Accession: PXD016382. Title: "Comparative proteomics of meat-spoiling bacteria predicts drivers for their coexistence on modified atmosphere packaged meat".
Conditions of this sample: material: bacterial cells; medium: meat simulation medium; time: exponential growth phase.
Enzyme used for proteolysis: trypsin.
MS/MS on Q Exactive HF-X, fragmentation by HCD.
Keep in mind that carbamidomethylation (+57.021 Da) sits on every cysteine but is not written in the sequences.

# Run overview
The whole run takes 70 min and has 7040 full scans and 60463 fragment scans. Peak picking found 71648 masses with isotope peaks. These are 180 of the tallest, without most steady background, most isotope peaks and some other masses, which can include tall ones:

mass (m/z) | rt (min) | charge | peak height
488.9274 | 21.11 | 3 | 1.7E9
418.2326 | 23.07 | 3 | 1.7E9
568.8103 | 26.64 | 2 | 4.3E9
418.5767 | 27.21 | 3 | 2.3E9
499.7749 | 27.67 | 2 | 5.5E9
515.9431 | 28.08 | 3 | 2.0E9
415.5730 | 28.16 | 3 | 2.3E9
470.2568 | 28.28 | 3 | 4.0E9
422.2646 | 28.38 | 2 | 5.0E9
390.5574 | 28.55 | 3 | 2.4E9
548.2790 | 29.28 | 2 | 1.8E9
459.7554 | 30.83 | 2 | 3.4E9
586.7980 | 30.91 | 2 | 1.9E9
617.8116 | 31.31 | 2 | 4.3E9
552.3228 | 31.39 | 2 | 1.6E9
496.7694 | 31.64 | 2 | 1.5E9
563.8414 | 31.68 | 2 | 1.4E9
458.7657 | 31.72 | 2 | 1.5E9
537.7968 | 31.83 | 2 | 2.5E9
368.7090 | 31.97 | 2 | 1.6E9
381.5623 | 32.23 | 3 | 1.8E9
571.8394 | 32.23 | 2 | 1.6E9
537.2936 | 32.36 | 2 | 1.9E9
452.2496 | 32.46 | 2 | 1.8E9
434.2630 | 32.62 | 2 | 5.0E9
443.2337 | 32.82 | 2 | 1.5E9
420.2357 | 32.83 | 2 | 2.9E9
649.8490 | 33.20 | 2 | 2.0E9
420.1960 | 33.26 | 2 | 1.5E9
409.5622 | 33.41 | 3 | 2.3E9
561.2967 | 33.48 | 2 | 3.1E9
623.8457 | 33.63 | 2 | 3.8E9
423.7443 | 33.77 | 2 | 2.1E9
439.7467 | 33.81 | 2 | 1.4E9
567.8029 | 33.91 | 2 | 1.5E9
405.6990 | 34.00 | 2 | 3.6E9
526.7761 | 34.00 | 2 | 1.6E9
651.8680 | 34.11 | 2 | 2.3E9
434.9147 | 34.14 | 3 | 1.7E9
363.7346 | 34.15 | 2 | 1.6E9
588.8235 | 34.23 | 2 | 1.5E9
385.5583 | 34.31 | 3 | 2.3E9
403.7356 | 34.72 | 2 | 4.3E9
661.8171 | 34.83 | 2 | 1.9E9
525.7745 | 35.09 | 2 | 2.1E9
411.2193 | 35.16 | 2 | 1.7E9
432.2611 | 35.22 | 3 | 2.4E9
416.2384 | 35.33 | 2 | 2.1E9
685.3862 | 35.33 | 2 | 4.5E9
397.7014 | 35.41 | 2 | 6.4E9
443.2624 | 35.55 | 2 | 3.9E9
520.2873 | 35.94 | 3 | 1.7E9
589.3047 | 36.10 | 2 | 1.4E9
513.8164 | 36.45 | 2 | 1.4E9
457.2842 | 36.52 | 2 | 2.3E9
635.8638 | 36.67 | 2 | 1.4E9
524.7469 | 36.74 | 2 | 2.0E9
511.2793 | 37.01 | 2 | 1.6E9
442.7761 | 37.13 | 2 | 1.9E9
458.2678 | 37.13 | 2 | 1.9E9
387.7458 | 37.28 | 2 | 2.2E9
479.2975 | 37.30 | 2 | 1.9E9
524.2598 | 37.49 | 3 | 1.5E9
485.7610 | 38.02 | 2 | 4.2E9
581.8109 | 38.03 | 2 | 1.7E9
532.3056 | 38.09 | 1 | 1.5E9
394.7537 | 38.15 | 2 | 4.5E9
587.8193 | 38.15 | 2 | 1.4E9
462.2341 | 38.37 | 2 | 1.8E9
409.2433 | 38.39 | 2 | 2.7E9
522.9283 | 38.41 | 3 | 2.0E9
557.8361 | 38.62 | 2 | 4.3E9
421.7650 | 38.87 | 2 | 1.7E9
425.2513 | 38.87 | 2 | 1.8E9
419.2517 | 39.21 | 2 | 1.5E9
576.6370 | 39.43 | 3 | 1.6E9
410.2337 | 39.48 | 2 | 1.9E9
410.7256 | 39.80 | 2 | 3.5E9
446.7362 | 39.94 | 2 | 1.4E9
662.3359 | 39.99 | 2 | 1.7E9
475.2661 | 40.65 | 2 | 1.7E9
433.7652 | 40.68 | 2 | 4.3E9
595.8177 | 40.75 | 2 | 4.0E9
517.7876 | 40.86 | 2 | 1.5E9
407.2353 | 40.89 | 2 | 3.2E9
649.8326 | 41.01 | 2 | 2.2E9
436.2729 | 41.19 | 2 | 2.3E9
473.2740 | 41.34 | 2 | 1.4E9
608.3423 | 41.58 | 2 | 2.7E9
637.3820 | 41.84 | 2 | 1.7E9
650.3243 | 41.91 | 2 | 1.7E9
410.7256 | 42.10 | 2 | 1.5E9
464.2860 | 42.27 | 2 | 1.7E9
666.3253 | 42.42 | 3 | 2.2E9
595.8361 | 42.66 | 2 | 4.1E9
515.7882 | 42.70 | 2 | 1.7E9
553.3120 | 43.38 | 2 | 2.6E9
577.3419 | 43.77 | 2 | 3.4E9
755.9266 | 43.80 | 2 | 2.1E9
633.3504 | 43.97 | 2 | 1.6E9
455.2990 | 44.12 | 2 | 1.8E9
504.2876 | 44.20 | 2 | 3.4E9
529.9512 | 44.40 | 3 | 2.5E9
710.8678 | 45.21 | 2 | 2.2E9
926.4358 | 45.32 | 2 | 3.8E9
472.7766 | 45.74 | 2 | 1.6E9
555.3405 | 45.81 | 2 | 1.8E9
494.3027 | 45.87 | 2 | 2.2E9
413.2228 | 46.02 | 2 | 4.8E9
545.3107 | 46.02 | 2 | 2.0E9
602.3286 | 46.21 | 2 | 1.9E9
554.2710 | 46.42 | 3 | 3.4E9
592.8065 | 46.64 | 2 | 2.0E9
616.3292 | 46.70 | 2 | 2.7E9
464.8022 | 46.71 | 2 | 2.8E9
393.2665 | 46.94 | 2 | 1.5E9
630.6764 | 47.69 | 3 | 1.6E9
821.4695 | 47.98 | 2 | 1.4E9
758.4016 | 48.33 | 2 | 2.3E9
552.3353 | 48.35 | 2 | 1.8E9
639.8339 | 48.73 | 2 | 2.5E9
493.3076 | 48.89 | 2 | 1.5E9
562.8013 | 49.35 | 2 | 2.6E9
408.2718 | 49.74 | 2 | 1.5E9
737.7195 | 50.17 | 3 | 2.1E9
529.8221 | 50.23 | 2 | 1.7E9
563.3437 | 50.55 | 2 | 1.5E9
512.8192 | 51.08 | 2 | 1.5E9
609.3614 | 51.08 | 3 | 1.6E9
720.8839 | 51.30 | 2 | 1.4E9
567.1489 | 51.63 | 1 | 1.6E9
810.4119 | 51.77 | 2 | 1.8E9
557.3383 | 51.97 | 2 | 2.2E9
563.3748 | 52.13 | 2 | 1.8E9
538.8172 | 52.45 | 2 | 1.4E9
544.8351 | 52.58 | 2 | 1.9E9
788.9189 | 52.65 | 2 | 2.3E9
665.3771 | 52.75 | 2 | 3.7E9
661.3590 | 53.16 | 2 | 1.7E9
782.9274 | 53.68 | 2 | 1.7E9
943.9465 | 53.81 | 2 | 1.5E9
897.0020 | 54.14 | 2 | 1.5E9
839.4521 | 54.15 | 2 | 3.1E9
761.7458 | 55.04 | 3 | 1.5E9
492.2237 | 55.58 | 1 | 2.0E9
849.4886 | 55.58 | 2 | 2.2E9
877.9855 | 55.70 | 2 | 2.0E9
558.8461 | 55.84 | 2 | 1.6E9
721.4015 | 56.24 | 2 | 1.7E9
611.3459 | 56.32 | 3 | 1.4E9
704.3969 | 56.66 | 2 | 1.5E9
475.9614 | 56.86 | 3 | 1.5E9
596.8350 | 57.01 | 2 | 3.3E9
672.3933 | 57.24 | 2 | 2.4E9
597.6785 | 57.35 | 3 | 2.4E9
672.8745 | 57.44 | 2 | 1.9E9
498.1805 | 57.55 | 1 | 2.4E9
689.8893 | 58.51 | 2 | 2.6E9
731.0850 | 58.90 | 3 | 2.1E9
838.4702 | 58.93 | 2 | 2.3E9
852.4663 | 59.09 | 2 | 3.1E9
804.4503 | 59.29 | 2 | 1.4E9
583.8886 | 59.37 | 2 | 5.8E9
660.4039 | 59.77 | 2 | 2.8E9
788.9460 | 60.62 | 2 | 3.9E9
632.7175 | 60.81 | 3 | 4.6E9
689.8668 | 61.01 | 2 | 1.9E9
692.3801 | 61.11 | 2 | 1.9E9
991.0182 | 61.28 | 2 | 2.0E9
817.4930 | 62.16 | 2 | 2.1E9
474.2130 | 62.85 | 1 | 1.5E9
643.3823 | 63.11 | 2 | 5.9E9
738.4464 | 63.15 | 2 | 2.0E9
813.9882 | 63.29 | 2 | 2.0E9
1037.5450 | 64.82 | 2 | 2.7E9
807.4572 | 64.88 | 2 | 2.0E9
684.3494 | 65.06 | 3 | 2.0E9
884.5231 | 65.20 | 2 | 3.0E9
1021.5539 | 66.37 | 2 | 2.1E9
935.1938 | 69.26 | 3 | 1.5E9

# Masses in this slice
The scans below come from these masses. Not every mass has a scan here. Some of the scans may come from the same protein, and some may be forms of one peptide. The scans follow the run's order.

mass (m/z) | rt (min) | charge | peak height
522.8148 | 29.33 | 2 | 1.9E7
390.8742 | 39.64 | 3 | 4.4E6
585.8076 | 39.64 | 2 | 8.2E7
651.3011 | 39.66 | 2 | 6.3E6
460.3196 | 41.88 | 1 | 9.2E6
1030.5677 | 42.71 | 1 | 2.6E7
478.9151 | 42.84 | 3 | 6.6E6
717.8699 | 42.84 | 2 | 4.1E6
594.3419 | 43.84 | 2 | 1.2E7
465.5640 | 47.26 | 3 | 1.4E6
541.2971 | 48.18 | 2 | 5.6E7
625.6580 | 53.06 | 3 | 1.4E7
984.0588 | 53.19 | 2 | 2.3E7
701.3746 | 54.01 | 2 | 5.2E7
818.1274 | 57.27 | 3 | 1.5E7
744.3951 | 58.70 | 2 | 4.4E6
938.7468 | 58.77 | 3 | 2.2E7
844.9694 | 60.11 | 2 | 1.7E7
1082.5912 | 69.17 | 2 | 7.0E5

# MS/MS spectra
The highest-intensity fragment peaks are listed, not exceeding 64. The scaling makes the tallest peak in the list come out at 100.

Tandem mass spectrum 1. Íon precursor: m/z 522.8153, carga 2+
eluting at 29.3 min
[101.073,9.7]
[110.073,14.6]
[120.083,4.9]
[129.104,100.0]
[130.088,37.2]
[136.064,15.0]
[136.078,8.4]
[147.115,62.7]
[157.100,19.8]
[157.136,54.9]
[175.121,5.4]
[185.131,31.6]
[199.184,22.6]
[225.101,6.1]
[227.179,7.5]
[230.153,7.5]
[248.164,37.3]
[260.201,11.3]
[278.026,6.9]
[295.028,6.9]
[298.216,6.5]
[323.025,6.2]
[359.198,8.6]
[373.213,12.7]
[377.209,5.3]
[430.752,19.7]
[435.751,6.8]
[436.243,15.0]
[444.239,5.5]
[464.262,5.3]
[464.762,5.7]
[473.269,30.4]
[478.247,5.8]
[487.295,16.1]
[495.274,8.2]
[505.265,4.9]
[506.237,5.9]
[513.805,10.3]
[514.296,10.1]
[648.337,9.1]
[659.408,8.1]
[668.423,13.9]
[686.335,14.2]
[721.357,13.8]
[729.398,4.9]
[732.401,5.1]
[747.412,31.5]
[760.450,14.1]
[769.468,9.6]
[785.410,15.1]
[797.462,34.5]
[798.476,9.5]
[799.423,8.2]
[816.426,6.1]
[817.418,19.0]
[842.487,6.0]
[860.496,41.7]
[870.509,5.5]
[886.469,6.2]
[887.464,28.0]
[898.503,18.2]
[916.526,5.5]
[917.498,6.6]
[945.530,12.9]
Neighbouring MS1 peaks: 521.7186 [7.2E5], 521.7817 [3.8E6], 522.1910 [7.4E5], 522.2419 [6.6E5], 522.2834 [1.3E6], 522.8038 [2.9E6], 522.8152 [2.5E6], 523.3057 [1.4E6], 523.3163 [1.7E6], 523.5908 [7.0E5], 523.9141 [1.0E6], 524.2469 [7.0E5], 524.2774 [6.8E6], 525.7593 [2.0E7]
Candidate: ALIVRDETK - firm, 99%
From: RNA methyltransferase (rlmBB, A0A1D2LU52)
Fragment ions: y1 (147.115), y2 (248.164), y3 (377.209), y5 (648.337), y6 (747.412), y7 (860.496), y7++ (430.752), y8++ (487.295), b2 (185.131), b3 (298.216), b6 (668.423), b7 (797.462), y1-H2O (129.104), y1-NH3 (130.088), y2-H2O (230.153), y3-H2O (359.198), y6-H2O (729.398), y7-H2O (842.487), a2 (157.136), a7 (769.468), p-H2O++ (513.805), p-NH3++ (514.296), internal LI-CO (199.184), internal LI (227.179)
Likely also present: VGQTHYVIK/2 at m/z 522.80, with b2 (157.100), y2 (260.201), b6 (686.335), y6 (760.450), b7 (785.410), y8 (945.530)

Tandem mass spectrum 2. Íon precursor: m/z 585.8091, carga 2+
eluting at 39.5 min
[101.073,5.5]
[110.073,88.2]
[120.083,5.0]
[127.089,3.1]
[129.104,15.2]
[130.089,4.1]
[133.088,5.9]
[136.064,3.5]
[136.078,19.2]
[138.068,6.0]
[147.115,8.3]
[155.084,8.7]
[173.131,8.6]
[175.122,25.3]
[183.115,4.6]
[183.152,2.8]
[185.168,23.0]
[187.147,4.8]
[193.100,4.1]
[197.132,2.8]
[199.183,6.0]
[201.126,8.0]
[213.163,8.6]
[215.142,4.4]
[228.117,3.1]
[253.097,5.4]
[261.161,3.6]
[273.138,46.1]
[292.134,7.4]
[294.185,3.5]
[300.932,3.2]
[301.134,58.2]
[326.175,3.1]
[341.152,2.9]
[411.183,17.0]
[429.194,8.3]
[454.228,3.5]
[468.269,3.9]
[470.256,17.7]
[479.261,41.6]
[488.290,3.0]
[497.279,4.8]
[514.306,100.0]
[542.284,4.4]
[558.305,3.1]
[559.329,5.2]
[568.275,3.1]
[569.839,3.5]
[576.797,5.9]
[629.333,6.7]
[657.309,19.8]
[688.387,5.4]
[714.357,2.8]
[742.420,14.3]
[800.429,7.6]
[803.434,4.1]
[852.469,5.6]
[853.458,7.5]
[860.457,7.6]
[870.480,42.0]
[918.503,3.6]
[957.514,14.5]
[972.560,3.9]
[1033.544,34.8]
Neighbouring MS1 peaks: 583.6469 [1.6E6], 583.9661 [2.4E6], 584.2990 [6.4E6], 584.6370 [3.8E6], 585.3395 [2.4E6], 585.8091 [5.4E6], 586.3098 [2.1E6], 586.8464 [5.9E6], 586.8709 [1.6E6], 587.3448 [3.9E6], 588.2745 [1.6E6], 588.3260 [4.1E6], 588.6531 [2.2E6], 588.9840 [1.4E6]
Candidate: HYQIDPLER - firm, 99%
From: RNA methyltransferase (rlmBB, A0A1D2LU52)
Fragment ions: y1 (175.122), y4 (514.306), y5 (629.333), y6 (742.420), y7 (870.480), y8 (1033.544), b2 (301.134), b3 (429.194), b4 (542.284), b5 (657.309), y4-NH3 (497.279), y7-H2O (852.469), y7-NH3 (853.458), b3-H2O (411.183), a2 (273.138), p-H2O++ (576.797), internal YQ (292.134), internal IDP (326.175), imm. Q (101.073), imm. H (110.073), imm. Y (136.078)

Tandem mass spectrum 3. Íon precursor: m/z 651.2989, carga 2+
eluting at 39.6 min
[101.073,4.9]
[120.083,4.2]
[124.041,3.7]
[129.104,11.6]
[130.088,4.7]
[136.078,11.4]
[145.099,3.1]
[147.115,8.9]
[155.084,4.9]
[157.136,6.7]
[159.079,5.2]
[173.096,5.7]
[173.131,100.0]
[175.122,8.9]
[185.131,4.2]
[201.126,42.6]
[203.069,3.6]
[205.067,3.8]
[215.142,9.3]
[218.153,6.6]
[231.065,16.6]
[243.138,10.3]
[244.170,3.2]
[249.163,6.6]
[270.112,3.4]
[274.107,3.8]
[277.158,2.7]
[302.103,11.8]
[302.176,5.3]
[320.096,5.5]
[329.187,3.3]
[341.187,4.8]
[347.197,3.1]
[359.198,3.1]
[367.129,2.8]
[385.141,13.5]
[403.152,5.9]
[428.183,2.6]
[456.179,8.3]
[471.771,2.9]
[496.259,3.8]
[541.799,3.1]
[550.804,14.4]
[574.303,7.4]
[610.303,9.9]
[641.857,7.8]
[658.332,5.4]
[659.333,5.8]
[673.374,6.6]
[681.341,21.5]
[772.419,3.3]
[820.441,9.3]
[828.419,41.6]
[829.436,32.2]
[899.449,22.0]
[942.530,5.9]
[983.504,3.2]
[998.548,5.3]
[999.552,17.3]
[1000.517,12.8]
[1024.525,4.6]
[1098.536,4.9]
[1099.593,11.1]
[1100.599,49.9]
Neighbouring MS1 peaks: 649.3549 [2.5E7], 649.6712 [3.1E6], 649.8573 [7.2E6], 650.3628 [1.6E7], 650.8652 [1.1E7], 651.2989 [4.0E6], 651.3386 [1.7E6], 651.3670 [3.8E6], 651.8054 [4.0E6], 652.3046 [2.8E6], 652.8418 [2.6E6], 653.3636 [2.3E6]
Candidate: DDATAFANSAYR - firm, 99%
From: UPF0346 protein BTBSAS_140029 (BTBSAS_140029, A0A1D2KRY6)
Fragment ions: y1 (175.122), y4 (496.259), y5 (610.303), y6 (681.341), y7 (828.419), y8 (899.449), b2 (231.065), b3 (302.103), b4 (403.152), b4-H2O (385.141), b5-H2O (456.179), a2 (203.069), a3 (274.107), imm. F (120.083), imm. Y (136.078)

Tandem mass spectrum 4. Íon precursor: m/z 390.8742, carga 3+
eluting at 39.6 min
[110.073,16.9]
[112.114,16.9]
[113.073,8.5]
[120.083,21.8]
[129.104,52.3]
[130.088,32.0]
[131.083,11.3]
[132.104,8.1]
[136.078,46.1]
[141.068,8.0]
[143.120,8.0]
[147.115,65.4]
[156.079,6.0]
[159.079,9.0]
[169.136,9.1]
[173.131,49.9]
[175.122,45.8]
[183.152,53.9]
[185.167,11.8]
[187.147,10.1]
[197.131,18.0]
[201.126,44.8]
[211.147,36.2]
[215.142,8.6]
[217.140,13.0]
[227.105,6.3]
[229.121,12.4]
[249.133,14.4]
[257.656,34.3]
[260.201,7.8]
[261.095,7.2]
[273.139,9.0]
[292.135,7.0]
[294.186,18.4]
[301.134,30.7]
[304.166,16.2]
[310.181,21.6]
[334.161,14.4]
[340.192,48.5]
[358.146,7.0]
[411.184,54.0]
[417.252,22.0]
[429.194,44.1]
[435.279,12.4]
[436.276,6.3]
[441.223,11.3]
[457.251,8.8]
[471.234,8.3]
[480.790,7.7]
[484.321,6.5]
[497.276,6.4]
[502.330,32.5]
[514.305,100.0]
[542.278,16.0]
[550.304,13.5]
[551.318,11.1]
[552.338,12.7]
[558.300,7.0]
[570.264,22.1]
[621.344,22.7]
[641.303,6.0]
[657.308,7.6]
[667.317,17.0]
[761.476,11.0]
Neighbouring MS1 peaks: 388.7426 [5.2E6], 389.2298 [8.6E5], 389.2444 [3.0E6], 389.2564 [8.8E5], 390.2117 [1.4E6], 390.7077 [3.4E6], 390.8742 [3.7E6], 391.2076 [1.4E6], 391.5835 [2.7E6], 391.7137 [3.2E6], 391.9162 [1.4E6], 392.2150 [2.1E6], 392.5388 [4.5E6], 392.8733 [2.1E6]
Same neutral mass as scan 2, at another charge and at about the same time. Recurring here: scan 2's b2, b3, b4, b5, y1 and y4.
Candidate: HYQIDPLER - firm, 99%
From: RNA methyltransferase (rlmBB, A0A1D2LU52)
Fragment ions: y1 (175.122), y2 (304.166), y3 (417.252), y4 (514.305), y4++ (257.656), b2 (301.134), b3 (429.194), b4 (542.278), b5 (657.308), y4-NH3 (497.276), b3-H2O (411.184), a2 (273.139), internal PLE (340.192), imm. H (110.073), imm. Y (136.078)

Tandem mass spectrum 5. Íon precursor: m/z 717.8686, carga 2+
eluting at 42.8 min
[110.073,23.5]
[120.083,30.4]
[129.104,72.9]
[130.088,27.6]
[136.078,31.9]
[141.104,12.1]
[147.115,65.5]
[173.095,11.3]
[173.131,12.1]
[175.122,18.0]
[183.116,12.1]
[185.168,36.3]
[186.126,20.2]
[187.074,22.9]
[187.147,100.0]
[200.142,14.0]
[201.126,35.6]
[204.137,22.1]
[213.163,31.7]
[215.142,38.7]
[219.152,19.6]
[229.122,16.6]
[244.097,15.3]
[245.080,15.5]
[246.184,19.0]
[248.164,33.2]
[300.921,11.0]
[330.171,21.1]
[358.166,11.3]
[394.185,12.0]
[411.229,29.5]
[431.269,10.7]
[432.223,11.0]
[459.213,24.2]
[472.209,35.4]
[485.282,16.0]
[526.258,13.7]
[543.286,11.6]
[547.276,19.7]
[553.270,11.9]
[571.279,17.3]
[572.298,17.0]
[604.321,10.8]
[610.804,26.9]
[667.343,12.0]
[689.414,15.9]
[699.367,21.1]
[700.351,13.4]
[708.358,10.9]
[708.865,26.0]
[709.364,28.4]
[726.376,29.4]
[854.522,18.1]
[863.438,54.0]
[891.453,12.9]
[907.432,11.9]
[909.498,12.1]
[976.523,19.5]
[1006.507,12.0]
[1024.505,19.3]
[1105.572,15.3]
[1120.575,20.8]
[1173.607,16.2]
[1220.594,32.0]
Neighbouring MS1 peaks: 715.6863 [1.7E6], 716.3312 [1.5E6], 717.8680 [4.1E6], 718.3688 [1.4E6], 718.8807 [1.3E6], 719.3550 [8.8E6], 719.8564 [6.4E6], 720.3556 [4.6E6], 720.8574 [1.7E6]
Candidate: TLDELHSLDYTK - firm, 99%
From: LysR family transcriptional regulator (BTBSAS_80106, A0A1D2LWC2)
Fragment ions: y1 (147.115), y2 (248.164), y3 (411.229), y4 (526.258), y6 (726.376), y7 (863.438), y7++ (432.223), y8 (976.523), y9 (1105.572), y10 (1220.594), y10++ (610.804), y11++ (667.343), b2 (215.142), b3 (330.171), b4 (459.213), b5 (572.298), b6 (709.364), b9 (1024.505), y1-H2O (129.104), y1-NH3 (130.088), y6-H2O (708.358), b9-H2O (1006.507), a2 (187.147), p-H2O++ (708.865), internal SL-CO (173.131), internal SL-H2O (183.116), internal SL (201.126), internal LD (229.122), internal DE (245.080), internal LDE (358.166), imm. H (110.073), imm. Y (136.078)

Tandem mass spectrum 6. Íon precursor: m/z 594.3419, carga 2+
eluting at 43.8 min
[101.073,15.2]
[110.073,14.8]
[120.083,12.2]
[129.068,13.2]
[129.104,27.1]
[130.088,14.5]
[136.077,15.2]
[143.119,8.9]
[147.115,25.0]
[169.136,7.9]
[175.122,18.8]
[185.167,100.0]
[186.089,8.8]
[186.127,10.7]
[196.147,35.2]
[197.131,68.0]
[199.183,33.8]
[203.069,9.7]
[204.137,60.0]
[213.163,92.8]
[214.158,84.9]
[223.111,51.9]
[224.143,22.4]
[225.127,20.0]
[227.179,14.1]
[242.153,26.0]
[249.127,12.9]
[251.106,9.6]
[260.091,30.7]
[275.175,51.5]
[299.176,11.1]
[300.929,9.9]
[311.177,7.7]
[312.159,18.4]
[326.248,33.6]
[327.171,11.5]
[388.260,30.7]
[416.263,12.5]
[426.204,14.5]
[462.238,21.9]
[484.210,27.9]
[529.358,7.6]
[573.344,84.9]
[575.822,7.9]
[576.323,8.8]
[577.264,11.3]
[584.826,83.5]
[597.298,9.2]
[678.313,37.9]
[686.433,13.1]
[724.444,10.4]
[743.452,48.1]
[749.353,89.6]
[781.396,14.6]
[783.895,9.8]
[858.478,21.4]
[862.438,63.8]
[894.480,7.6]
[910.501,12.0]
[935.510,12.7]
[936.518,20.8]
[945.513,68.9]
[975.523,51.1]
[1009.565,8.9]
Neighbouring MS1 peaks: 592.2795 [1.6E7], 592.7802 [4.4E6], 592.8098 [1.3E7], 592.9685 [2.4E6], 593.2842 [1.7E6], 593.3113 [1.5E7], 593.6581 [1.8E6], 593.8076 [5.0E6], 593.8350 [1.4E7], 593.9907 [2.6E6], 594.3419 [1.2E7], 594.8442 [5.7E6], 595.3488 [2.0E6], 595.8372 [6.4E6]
Candidate: LVIIATDASER - firm, 99%
From: K-turn RNA binding protein (rulQ, A0A1D2KQW7)
Fragment ions: y1 (175.122), y4 (462.238), y5 (577.264), y6 (678.313), y7 (749.353), y8 (862.438), y9 (975.523), b2 (213.163), b3 (326.248), a2 (185.167)

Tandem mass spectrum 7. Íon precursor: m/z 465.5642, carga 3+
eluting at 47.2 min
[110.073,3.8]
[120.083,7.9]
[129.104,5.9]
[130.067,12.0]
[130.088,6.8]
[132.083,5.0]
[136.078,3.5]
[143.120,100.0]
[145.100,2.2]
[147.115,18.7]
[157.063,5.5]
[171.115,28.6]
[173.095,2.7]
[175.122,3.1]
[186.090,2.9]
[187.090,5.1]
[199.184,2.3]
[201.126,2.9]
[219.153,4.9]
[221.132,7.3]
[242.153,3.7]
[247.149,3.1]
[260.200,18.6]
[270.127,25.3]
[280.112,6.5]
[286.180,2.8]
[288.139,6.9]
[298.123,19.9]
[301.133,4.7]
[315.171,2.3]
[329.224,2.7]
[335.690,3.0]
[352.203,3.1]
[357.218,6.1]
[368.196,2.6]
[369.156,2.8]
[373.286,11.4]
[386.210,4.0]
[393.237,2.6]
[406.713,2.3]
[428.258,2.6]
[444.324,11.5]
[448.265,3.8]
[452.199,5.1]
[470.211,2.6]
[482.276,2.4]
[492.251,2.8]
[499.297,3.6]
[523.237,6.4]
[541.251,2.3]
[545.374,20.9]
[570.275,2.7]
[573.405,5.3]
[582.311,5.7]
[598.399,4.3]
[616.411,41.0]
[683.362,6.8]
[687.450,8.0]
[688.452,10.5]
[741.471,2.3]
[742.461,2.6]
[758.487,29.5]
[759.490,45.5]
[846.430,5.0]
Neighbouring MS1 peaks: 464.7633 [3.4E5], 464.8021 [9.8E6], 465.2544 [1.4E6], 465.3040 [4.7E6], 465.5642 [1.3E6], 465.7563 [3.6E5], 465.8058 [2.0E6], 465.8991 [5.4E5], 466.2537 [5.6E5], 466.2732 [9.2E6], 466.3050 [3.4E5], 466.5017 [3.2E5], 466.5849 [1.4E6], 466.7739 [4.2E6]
Candidate: TFYHYLMTYR - good, 90%
From: UPF0346 protein BTBSAS_140029 (BTBSAS_140029, A0A1D2KRY6)
Fragment ions: y1 (175.122), y4 (570.275), y5 (683.362), y6 (846.430), y7++ (492.251), a2 (221.132), imm. H (110.073), imm. F (120.083), imm. Y (136.078)

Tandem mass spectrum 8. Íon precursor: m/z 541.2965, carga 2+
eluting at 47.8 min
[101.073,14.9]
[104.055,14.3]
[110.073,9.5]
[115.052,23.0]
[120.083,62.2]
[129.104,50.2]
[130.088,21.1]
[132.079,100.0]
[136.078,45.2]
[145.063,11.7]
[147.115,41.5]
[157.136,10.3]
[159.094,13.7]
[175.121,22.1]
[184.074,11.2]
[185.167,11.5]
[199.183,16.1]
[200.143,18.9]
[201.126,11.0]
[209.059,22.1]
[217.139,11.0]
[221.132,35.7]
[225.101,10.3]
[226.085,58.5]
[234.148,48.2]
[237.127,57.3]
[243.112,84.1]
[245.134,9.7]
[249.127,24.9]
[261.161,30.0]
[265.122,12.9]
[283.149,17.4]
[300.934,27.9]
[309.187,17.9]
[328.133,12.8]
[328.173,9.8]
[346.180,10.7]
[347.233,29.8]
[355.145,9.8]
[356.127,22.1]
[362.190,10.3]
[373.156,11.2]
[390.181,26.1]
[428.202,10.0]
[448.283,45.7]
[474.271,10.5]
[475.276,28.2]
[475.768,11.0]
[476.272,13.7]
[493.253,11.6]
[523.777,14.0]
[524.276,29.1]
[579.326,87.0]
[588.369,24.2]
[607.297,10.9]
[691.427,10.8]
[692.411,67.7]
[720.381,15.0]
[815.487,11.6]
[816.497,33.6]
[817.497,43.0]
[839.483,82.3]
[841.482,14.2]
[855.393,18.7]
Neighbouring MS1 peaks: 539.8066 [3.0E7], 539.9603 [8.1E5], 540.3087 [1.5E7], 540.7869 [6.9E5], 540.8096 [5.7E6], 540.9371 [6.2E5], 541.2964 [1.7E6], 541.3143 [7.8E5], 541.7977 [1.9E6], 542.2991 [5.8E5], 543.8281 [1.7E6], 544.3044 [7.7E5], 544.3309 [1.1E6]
Candidate: NQFIMTLSK - firm, 99%
From: DUF1700 domain-containing protein (BTBSAS_30053, A0A1D2JQZ5)
Fragment ions: y1 (147.115), y2 (234.148), y3 (347.233), y4 (448.283), y5 (579.326), y6 (692.411), y7 (839.483), b2 (243.112), b3 (390.181), y1-H2O (129.104), y1-NH3 (130.088), b2-H2O (225.101), b2-NH3 (226.085), b3-NH3 (373.156), a3 (362.190), internal LS (201.126), internal IM-CO (217.139), internal IM (245.134), internal FIMT (493.253), imm. Q (101.073), imm. M (104.055), imm. F (120.083)

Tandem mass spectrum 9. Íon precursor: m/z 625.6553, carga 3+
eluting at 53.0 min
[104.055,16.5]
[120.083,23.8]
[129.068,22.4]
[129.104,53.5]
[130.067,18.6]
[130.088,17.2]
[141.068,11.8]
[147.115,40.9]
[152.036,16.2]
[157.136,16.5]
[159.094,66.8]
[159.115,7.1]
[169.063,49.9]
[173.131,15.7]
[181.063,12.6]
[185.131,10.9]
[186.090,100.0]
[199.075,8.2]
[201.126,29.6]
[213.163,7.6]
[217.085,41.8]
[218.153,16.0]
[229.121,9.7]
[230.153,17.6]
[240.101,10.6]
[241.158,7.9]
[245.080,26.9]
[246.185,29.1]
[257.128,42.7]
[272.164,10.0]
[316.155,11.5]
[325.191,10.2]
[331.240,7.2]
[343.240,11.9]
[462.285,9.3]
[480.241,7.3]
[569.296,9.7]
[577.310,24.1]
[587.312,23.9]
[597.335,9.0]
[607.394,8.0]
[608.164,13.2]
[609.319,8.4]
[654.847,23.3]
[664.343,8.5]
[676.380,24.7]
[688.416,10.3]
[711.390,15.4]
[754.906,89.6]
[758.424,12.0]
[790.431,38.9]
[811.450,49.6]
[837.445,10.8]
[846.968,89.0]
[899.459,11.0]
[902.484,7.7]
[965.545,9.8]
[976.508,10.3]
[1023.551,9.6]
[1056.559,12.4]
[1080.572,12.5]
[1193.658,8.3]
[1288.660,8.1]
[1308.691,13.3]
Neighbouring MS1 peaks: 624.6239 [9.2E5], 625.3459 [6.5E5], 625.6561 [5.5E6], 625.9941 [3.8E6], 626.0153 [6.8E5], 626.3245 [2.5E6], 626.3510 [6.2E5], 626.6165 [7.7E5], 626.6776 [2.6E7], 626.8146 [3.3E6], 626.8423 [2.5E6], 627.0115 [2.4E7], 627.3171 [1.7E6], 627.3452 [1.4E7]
Candidate: DETKIPTNWNVDMLAK - firm, 99%
From: RNA methyltransferase (rlmBB, A0A1D2LU52)
Fragment ions: y1 (147.115), y2 (218.153), y3 (331.240), y4 (462.285), y5 (577.310), y6 (676.380), y7 (790.431), y8 (976.508), y11 (1288.660), b2 (245.080), b5 (587.312), b8 (899.459), y1-H2O (129.104), y1-NH3 (130.088), y2-NH3 (201.126), y8-NH3++ (480.241), b5-H2O (569.296), a2 (217.085), internal TKI (343.240), imm. M (104.055), imm. W (159.094)

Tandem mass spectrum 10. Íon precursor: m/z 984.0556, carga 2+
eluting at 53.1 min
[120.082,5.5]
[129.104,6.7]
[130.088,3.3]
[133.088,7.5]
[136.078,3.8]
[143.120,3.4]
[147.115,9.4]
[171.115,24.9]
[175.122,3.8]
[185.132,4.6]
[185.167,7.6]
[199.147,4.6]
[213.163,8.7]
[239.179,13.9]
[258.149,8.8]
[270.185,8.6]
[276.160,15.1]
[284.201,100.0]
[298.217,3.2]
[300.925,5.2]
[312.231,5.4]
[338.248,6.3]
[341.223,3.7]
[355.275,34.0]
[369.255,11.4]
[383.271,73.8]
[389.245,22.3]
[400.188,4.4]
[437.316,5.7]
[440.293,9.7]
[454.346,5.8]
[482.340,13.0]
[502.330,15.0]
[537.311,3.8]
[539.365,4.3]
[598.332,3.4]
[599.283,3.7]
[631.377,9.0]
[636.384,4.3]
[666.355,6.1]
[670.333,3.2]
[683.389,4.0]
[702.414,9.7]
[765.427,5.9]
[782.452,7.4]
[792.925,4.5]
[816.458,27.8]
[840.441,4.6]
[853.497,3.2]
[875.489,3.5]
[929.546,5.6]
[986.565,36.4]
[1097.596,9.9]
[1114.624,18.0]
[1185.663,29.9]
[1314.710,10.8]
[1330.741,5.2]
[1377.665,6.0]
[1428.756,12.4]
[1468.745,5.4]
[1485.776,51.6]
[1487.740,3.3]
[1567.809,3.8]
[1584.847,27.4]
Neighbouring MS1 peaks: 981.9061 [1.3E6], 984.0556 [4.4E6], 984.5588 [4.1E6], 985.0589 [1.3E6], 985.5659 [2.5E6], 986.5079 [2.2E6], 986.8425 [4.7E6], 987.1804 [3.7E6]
Candidate: VALVVGNEAQGINAEIIEK - firm, 99%
From: RNA methyltransferase (rlmBB, A0A1D2LU52)
Fragment ions: y1 (147.115), y2 (276.160), y3 (389.245), y4 (502.330), y5 (631.377), y6 (702.414), y7 (816.458), y8 (929.546), y9 (986.565), y10 (1114.624), y11 (1185.663), y12 (1314.710), y13 (1428.756), y14 (1485.776), y15 (1584.847), y15++ (792.925), b2 (171.115), b3 (284.201), b4 (383.271), b5 (482.340), b6 (539.365), b8 (782.452), b9 (853.497), y1-H2O (129.104), y1-NH3 (130.088), y2-H2O (258.149), y10-NH3 (1097.596), y14-NH3 (1468.745), y15-NH3 (1567.809), b7-NH3 (636.384), b8-NH3 (765.427), a2 (143.120), a4 (355.275), a5 (454.346), internal AL (185.132), internal LV-CO (185.167), internal VV (199.147), internal LV (213.163), internal LVV (312.231), internal LVVG (369.255), internal VGNE (400.188)

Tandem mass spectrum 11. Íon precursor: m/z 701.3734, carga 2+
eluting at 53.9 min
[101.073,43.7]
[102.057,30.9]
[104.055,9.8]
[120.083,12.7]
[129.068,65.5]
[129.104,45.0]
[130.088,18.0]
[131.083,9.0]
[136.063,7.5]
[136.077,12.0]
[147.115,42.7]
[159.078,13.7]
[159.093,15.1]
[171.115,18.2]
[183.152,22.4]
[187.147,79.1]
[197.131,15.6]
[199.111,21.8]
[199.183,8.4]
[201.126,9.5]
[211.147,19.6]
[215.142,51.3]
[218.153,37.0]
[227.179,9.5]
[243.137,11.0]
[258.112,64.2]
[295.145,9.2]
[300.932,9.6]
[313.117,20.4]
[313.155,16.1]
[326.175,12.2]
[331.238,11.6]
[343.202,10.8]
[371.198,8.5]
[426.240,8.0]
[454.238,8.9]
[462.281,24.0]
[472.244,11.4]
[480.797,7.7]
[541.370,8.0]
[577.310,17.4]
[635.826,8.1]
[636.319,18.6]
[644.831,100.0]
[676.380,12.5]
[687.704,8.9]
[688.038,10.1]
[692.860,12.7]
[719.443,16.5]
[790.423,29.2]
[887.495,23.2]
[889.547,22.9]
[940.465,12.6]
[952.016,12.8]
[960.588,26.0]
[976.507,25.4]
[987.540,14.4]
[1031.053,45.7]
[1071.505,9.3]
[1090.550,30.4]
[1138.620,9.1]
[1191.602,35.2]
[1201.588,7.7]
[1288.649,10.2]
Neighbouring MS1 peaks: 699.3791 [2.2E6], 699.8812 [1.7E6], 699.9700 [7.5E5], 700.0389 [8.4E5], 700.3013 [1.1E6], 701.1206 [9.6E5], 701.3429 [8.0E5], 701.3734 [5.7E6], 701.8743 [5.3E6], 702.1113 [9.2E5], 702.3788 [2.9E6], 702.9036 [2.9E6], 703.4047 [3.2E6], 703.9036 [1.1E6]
Against scan 9, this peptide measures about 473.21 Da lighter. Recurring here: scan 9's y2, y3, y4, y5, y6, y7, y8 and y11. Moved by the same mass: that scan's b8 to 426.240 (b4 here).
Candidate: IPTNWNVDMLAK - firm, 99%
From: RNA methyltransferase (rlmBB, A0A1D2LU52)
Fragment ions: y1 (147.115), y2 (218.153), y3 (331.238), y4 (462.281), y5 (577.310), y6 (676.380), y7 (790.423), y8 (976.507), y9 (1090.550), y10 (1191.602), y11 (1288.649), y11++ (644.831), b2 (211.147), b4 (426.240), b8 (940.465), b9 (1071.505), y1-H2O (129.104), y1-NH3 (130.088), y2-NH3 (201.126), y11-H2O++ (635.826), y11-NH3++ (636.319), a2 (183.152), p-NH3++ (692.860), internal PTN-H2O (295.145), internal PTN (313.155), imm. M (104.055), imm. W (159.093)

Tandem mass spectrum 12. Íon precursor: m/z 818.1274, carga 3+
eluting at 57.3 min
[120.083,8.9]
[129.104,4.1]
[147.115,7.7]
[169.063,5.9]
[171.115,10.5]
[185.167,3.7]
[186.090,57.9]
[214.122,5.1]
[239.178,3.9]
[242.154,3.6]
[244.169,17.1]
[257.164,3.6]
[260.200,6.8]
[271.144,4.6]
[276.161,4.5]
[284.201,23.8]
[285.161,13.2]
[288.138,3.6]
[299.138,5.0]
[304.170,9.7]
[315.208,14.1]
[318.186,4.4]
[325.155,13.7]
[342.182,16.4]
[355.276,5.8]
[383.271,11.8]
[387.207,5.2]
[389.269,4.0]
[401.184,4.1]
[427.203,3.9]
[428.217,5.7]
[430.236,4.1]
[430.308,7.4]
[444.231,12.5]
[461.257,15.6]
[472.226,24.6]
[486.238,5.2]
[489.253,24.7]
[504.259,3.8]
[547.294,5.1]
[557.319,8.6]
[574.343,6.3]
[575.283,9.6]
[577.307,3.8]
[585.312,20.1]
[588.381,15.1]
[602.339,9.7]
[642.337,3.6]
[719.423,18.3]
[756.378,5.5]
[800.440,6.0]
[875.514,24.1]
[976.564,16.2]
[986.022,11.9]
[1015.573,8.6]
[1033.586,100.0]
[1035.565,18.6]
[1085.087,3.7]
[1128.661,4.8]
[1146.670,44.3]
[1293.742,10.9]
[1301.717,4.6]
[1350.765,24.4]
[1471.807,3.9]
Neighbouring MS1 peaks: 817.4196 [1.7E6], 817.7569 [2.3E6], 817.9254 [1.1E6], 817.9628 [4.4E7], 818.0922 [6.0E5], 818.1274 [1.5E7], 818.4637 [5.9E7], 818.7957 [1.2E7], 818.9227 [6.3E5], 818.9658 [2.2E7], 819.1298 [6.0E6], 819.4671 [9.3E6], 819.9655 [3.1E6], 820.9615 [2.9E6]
Compared with scan 10, the neutral mass is about 485.26 Da heavier. Recurring here: that scan's b2, b3, b4, y1 and y2. Moved by the same mass, divided by the ion's charge: that scan's y7 to 1301.717 (y11 here), y9 to 1471.807 (y13 here), y15++ to 1035.565 (y19++ here).
Candidate: VALVVGNEAQGINAEIIEKLDEK - good, 90%
From: RNA methyltransferase (rlmBB, A0A1D2LU52)
Fragment ions: y1 (147.115), y2 (276.161), y11 (1301.717), y13 (1471.807), y14++ (800.440), y18++ (986.022), y19++ (1035.565), y20++ (1085.087), b2 (171.115), b3 (284.201), b4 (383.271), y1-H2O (129.104), a4 (355.276)

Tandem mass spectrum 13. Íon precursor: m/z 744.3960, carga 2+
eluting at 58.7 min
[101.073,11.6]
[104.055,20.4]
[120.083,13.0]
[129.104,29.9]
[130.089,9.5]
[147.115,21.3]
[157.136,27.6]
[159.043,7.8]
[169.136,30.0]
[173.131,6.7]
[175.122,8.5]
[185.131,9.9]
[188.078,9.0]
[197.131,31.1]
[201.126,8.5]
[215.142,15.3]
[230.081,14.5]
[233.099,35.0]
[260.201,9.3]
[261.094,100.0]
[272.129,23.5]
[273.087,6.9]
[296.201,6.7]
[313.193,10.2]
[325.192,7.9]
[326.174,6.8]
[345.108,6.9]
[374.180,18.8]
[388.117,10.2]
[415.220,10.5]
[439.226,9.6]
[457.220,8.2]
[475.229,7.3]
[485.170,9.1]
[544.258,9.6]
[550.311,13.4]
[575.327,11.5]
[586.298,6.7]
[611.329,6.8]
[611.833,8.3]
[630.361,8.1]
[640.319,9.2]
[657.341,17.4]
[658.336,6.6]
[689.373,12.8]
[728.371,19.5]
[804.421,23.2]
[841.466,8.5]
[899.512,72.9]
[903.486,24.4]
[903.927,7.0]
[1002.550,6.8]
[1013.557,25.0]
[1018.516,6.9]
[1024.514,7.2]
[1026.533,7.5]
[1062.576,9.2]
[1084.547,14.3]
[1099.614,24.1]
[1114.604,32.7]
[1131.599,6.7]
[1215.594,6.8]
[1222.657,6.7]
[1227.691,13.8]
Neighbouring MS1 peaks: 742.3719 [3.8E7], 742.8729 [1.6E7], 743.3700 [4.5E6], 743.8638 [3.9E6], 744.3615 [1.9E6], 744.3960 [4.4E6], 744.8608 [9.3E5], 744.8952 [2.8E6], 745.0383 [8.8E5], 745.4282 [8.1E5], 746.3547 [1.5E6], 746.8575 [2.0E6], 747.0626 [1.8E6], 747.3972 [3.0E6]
Candidate: MEITNPLNWEIK - firm, 99%
From: Beta-glucoside operon antiterminator (BTBSAS_170015, A0A1D2KEJ8)
Fragment ions: y1 (147.115), y2 (260.201), y4 (575.327), y5 (689.373), y7 (899.512), y8 (1013.557), y9 (1114.604), y10 (1227.691), b2 (261.094), b3 (374.180), b4 (475.229), y1-H2O (129.104), y1-NH3 (130.089), b4-H2O (457.220), a2 (233.099), internal IT-H2O (197.131), internal IT (215.142), internal NPL (325.192), internal PLNWE (640.319), imm. M (104.055)

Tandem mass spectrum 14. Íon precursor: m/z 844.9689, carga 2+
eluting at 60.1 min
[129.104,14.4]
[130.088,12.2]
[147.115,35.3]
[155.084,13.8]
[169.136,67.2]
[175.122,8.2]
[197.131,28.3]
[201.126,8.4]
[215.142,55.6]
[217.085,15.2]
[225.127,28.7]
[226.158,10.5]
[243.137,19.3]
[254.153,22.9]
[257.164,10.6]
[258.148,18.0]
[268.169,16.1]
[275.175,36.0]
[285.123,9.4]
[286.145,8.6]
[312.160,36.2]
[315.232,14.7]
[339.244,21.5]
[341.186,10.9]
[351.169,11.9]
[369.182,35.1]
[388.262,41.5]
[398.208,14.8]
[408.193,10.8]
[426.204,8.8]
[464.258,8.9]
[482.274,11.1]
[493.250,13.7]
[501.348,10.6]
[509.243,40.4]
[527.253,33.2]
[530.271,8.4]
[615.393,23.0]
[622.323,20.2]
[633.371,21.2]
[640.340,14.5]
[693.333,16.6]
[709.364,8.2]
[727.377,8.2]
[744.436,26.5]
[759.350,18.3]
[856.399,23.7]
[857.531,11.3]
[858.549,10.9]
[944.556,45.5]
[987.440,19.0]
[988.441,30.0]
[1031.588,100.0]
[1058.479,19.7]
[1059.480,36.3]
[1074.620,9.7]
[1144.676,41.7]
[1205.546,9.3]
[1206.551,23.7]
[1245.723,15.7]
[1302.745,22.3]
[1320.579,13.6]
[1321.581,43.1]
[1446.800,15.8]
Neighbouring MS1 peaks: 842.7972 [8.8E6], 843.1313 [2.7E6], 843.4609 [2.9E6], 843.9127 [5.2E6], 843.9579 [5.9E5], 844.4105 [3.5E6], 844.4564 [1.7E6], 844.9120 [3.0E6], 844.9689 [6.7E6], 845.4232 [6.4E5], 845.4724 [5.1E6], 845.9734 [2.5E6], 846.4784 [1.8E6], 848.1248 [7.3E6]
Candidate: ELGSGTLSSLENILQK - firm, 99%
From: LysR family transcriptional regulator (BTBSAS_80106, A0A1D2LWC2)
Fragment ions: y1 (147.115), y2 (275.175), y3 (388.262), y4 (501.348), y5 (615.393), y6 (744.436), y8 (944.556), y9 (1031.588), y10 (1144.676), y11 (1245.723), y12 (1302.745), y14 (1446.800), b2 (243.137), y1-H2O (129.104), y1-NH3 (130.088), y2-H2O (257.164), y2-NH3 (258.148), b2-H2O (225.127), b4-H2O (369.182), b5-H2O (426.204), b6-H2O (527.253), b7-H2O (640.340), b8-H2O (727.377), a2 (215.142), internal LS (201.126)
Likely also present: LGPVDFAMYAESMGAK/2 at m/z 843.91, with b3 (268.169), y5 (493.250), y7 (693.333), y8 (856.399), y9 (987.440), y10 (1058.479), y11 (1205.546), y12 (1320.579)

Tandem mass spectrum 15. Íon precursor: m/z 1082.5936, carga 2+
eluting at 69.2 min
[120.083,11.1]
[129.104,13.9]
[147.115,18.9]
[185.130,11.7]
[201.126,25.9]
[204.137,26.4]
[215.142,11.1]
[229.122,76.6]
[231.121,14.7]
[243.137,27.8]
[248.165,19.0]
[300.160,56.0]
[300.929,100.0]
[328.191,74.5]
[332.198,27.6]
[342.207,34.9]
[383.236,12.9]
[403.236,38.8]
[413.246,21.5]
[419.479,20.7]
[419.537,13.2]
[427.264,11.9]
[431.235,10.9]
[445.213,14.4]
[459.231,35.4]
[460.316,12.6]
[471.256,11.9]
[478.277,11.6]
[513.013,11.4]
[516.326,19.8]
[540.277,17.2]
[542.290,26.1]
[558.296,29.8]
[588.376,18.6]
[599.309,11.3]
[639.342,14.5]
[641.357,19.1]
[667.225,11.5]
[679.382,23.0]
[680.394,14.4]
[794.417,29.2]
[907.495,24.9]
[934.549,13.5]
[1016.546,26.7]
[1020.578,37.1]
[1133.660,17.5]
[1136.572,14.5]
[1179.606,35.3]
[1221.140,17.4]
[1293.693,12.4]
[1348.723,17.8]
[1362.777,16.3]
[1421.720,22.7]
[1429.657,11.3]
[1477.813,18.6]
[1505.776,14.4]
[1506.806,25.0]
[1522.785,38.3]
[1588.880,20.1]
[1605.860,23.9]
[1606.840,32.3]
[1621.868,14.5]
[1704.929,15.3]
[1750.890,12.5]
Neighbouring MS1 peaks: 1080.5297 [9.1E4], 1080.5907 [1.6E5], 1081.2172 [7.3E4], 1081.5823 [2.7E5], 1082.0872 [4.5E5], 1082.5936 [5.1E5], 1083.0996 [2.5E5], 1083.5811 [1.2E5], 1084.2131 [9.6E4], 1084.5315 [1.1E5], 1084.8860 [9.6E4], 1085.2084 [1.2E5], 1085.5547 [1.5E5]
Candidate: LDVMVENTQILLDYLAQGK picked at isotope +1 - firm, 98%
From: LysR family transcriptional regulator (BTBSAS_80106, A0A1D2LWC2)
Fragment ions: y1 (147.115), y2 (204.137), y3 (332.198), y4 (403.236), y5 (516.326), y6 (679.382), y7 (794.417), y8 (907.495), y9 (1020.578), y10 (1133.660), y12 (1362.777), y14 (1605.860), y15 (1704.929), b2 (229.122), b3 (328.191), b4 (459.231), b5 (558.296), y1-H2O (129.104), y18-H2O++ (1016.546), b5-H2O (540.277), a2 (201.126), a4 (431.235), internal LLD (342.207), internal DVMV (445.213)

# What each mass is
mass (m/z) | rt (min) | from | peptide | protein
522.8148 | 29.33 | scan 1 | ALIVRDETK | rlmBB
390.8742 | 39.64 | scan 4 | HYQIDPLER | rlmBB
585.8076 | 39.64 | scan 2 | HYQIDPLER | rlmBB
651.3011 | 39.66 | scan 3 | DDATAFANSAYR | UPF0346 protein BTBSAS_140029 (A0A1D2KRY6)
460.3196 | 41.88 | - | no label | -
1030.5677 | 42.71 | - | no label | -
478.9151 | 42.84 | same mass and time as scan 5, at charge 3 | TLDELHSLDYTK | LysR family transcriptional regulator (A0A1D2LWC2)
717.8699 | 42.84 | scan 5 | TLDELHSLDYTK | LysR family transcriptional regulator (A0A1D2LWC2)
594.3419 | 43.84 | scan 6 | LVIIATDASER | rulQ
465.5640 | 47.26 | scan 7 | TFYHYLMTYR | UPF0346 protein BTBSAS_140029 (A0A1D2KRY6)
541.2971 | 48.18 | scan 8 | NQFIMTLSK | DUF1700 domain-containing protein (A0A1D2JQZ5)
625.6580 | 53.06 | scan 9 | DETKIPTNWNVDMLAK | rlmBB
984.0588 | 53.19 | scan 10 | VALVVGNEAQGINAEIIEK | rlmBB
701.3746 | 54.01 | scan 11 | IPTNWNVDMLAK | rlmBB
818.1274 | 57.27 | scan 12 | VALVVGNEAQGINAEIIEKLDEK | rlmBB
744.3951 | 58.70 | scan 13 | MEITNPLNWEIK | Beta-glucoside operon antiterminator (A0A1D2KEJ8)
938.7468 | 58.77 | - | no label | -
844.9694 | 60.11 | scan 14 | ELGSGTLSSLENILQK | LysR family transcriptional regulator (A0A1D2LWC2)
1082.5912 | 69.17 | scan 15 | LDVMVENTQILLDYLAQGK picked at isotope +1 | LysR family transcriptional regulator (A0A1D2LWC2)

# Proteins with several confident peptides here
- Scans 1, 2, 4, 9, 10, 11 and 12: 6 peptides of RNA methyltransferase (rlmBB, A0A1D2LU52). These scans cover residues 50-70 and 195-226 of its 260 residues.
- Scans 3 and 7: 2 peptides of UPF0346 protein BTBSAS_140029 (BTBSAS_140029, A0A1D2KRY6). These scans cover residues 4-13 and 19-30 of its 77 residues.
- Scans 5, 14 and 15: 3 peptides of LysR family transcriptional regulator (BTBSAS_80106, A0A1D2LWC2). These scans cover residues 78-89, 119-137 and 191-206 of its 289 residues.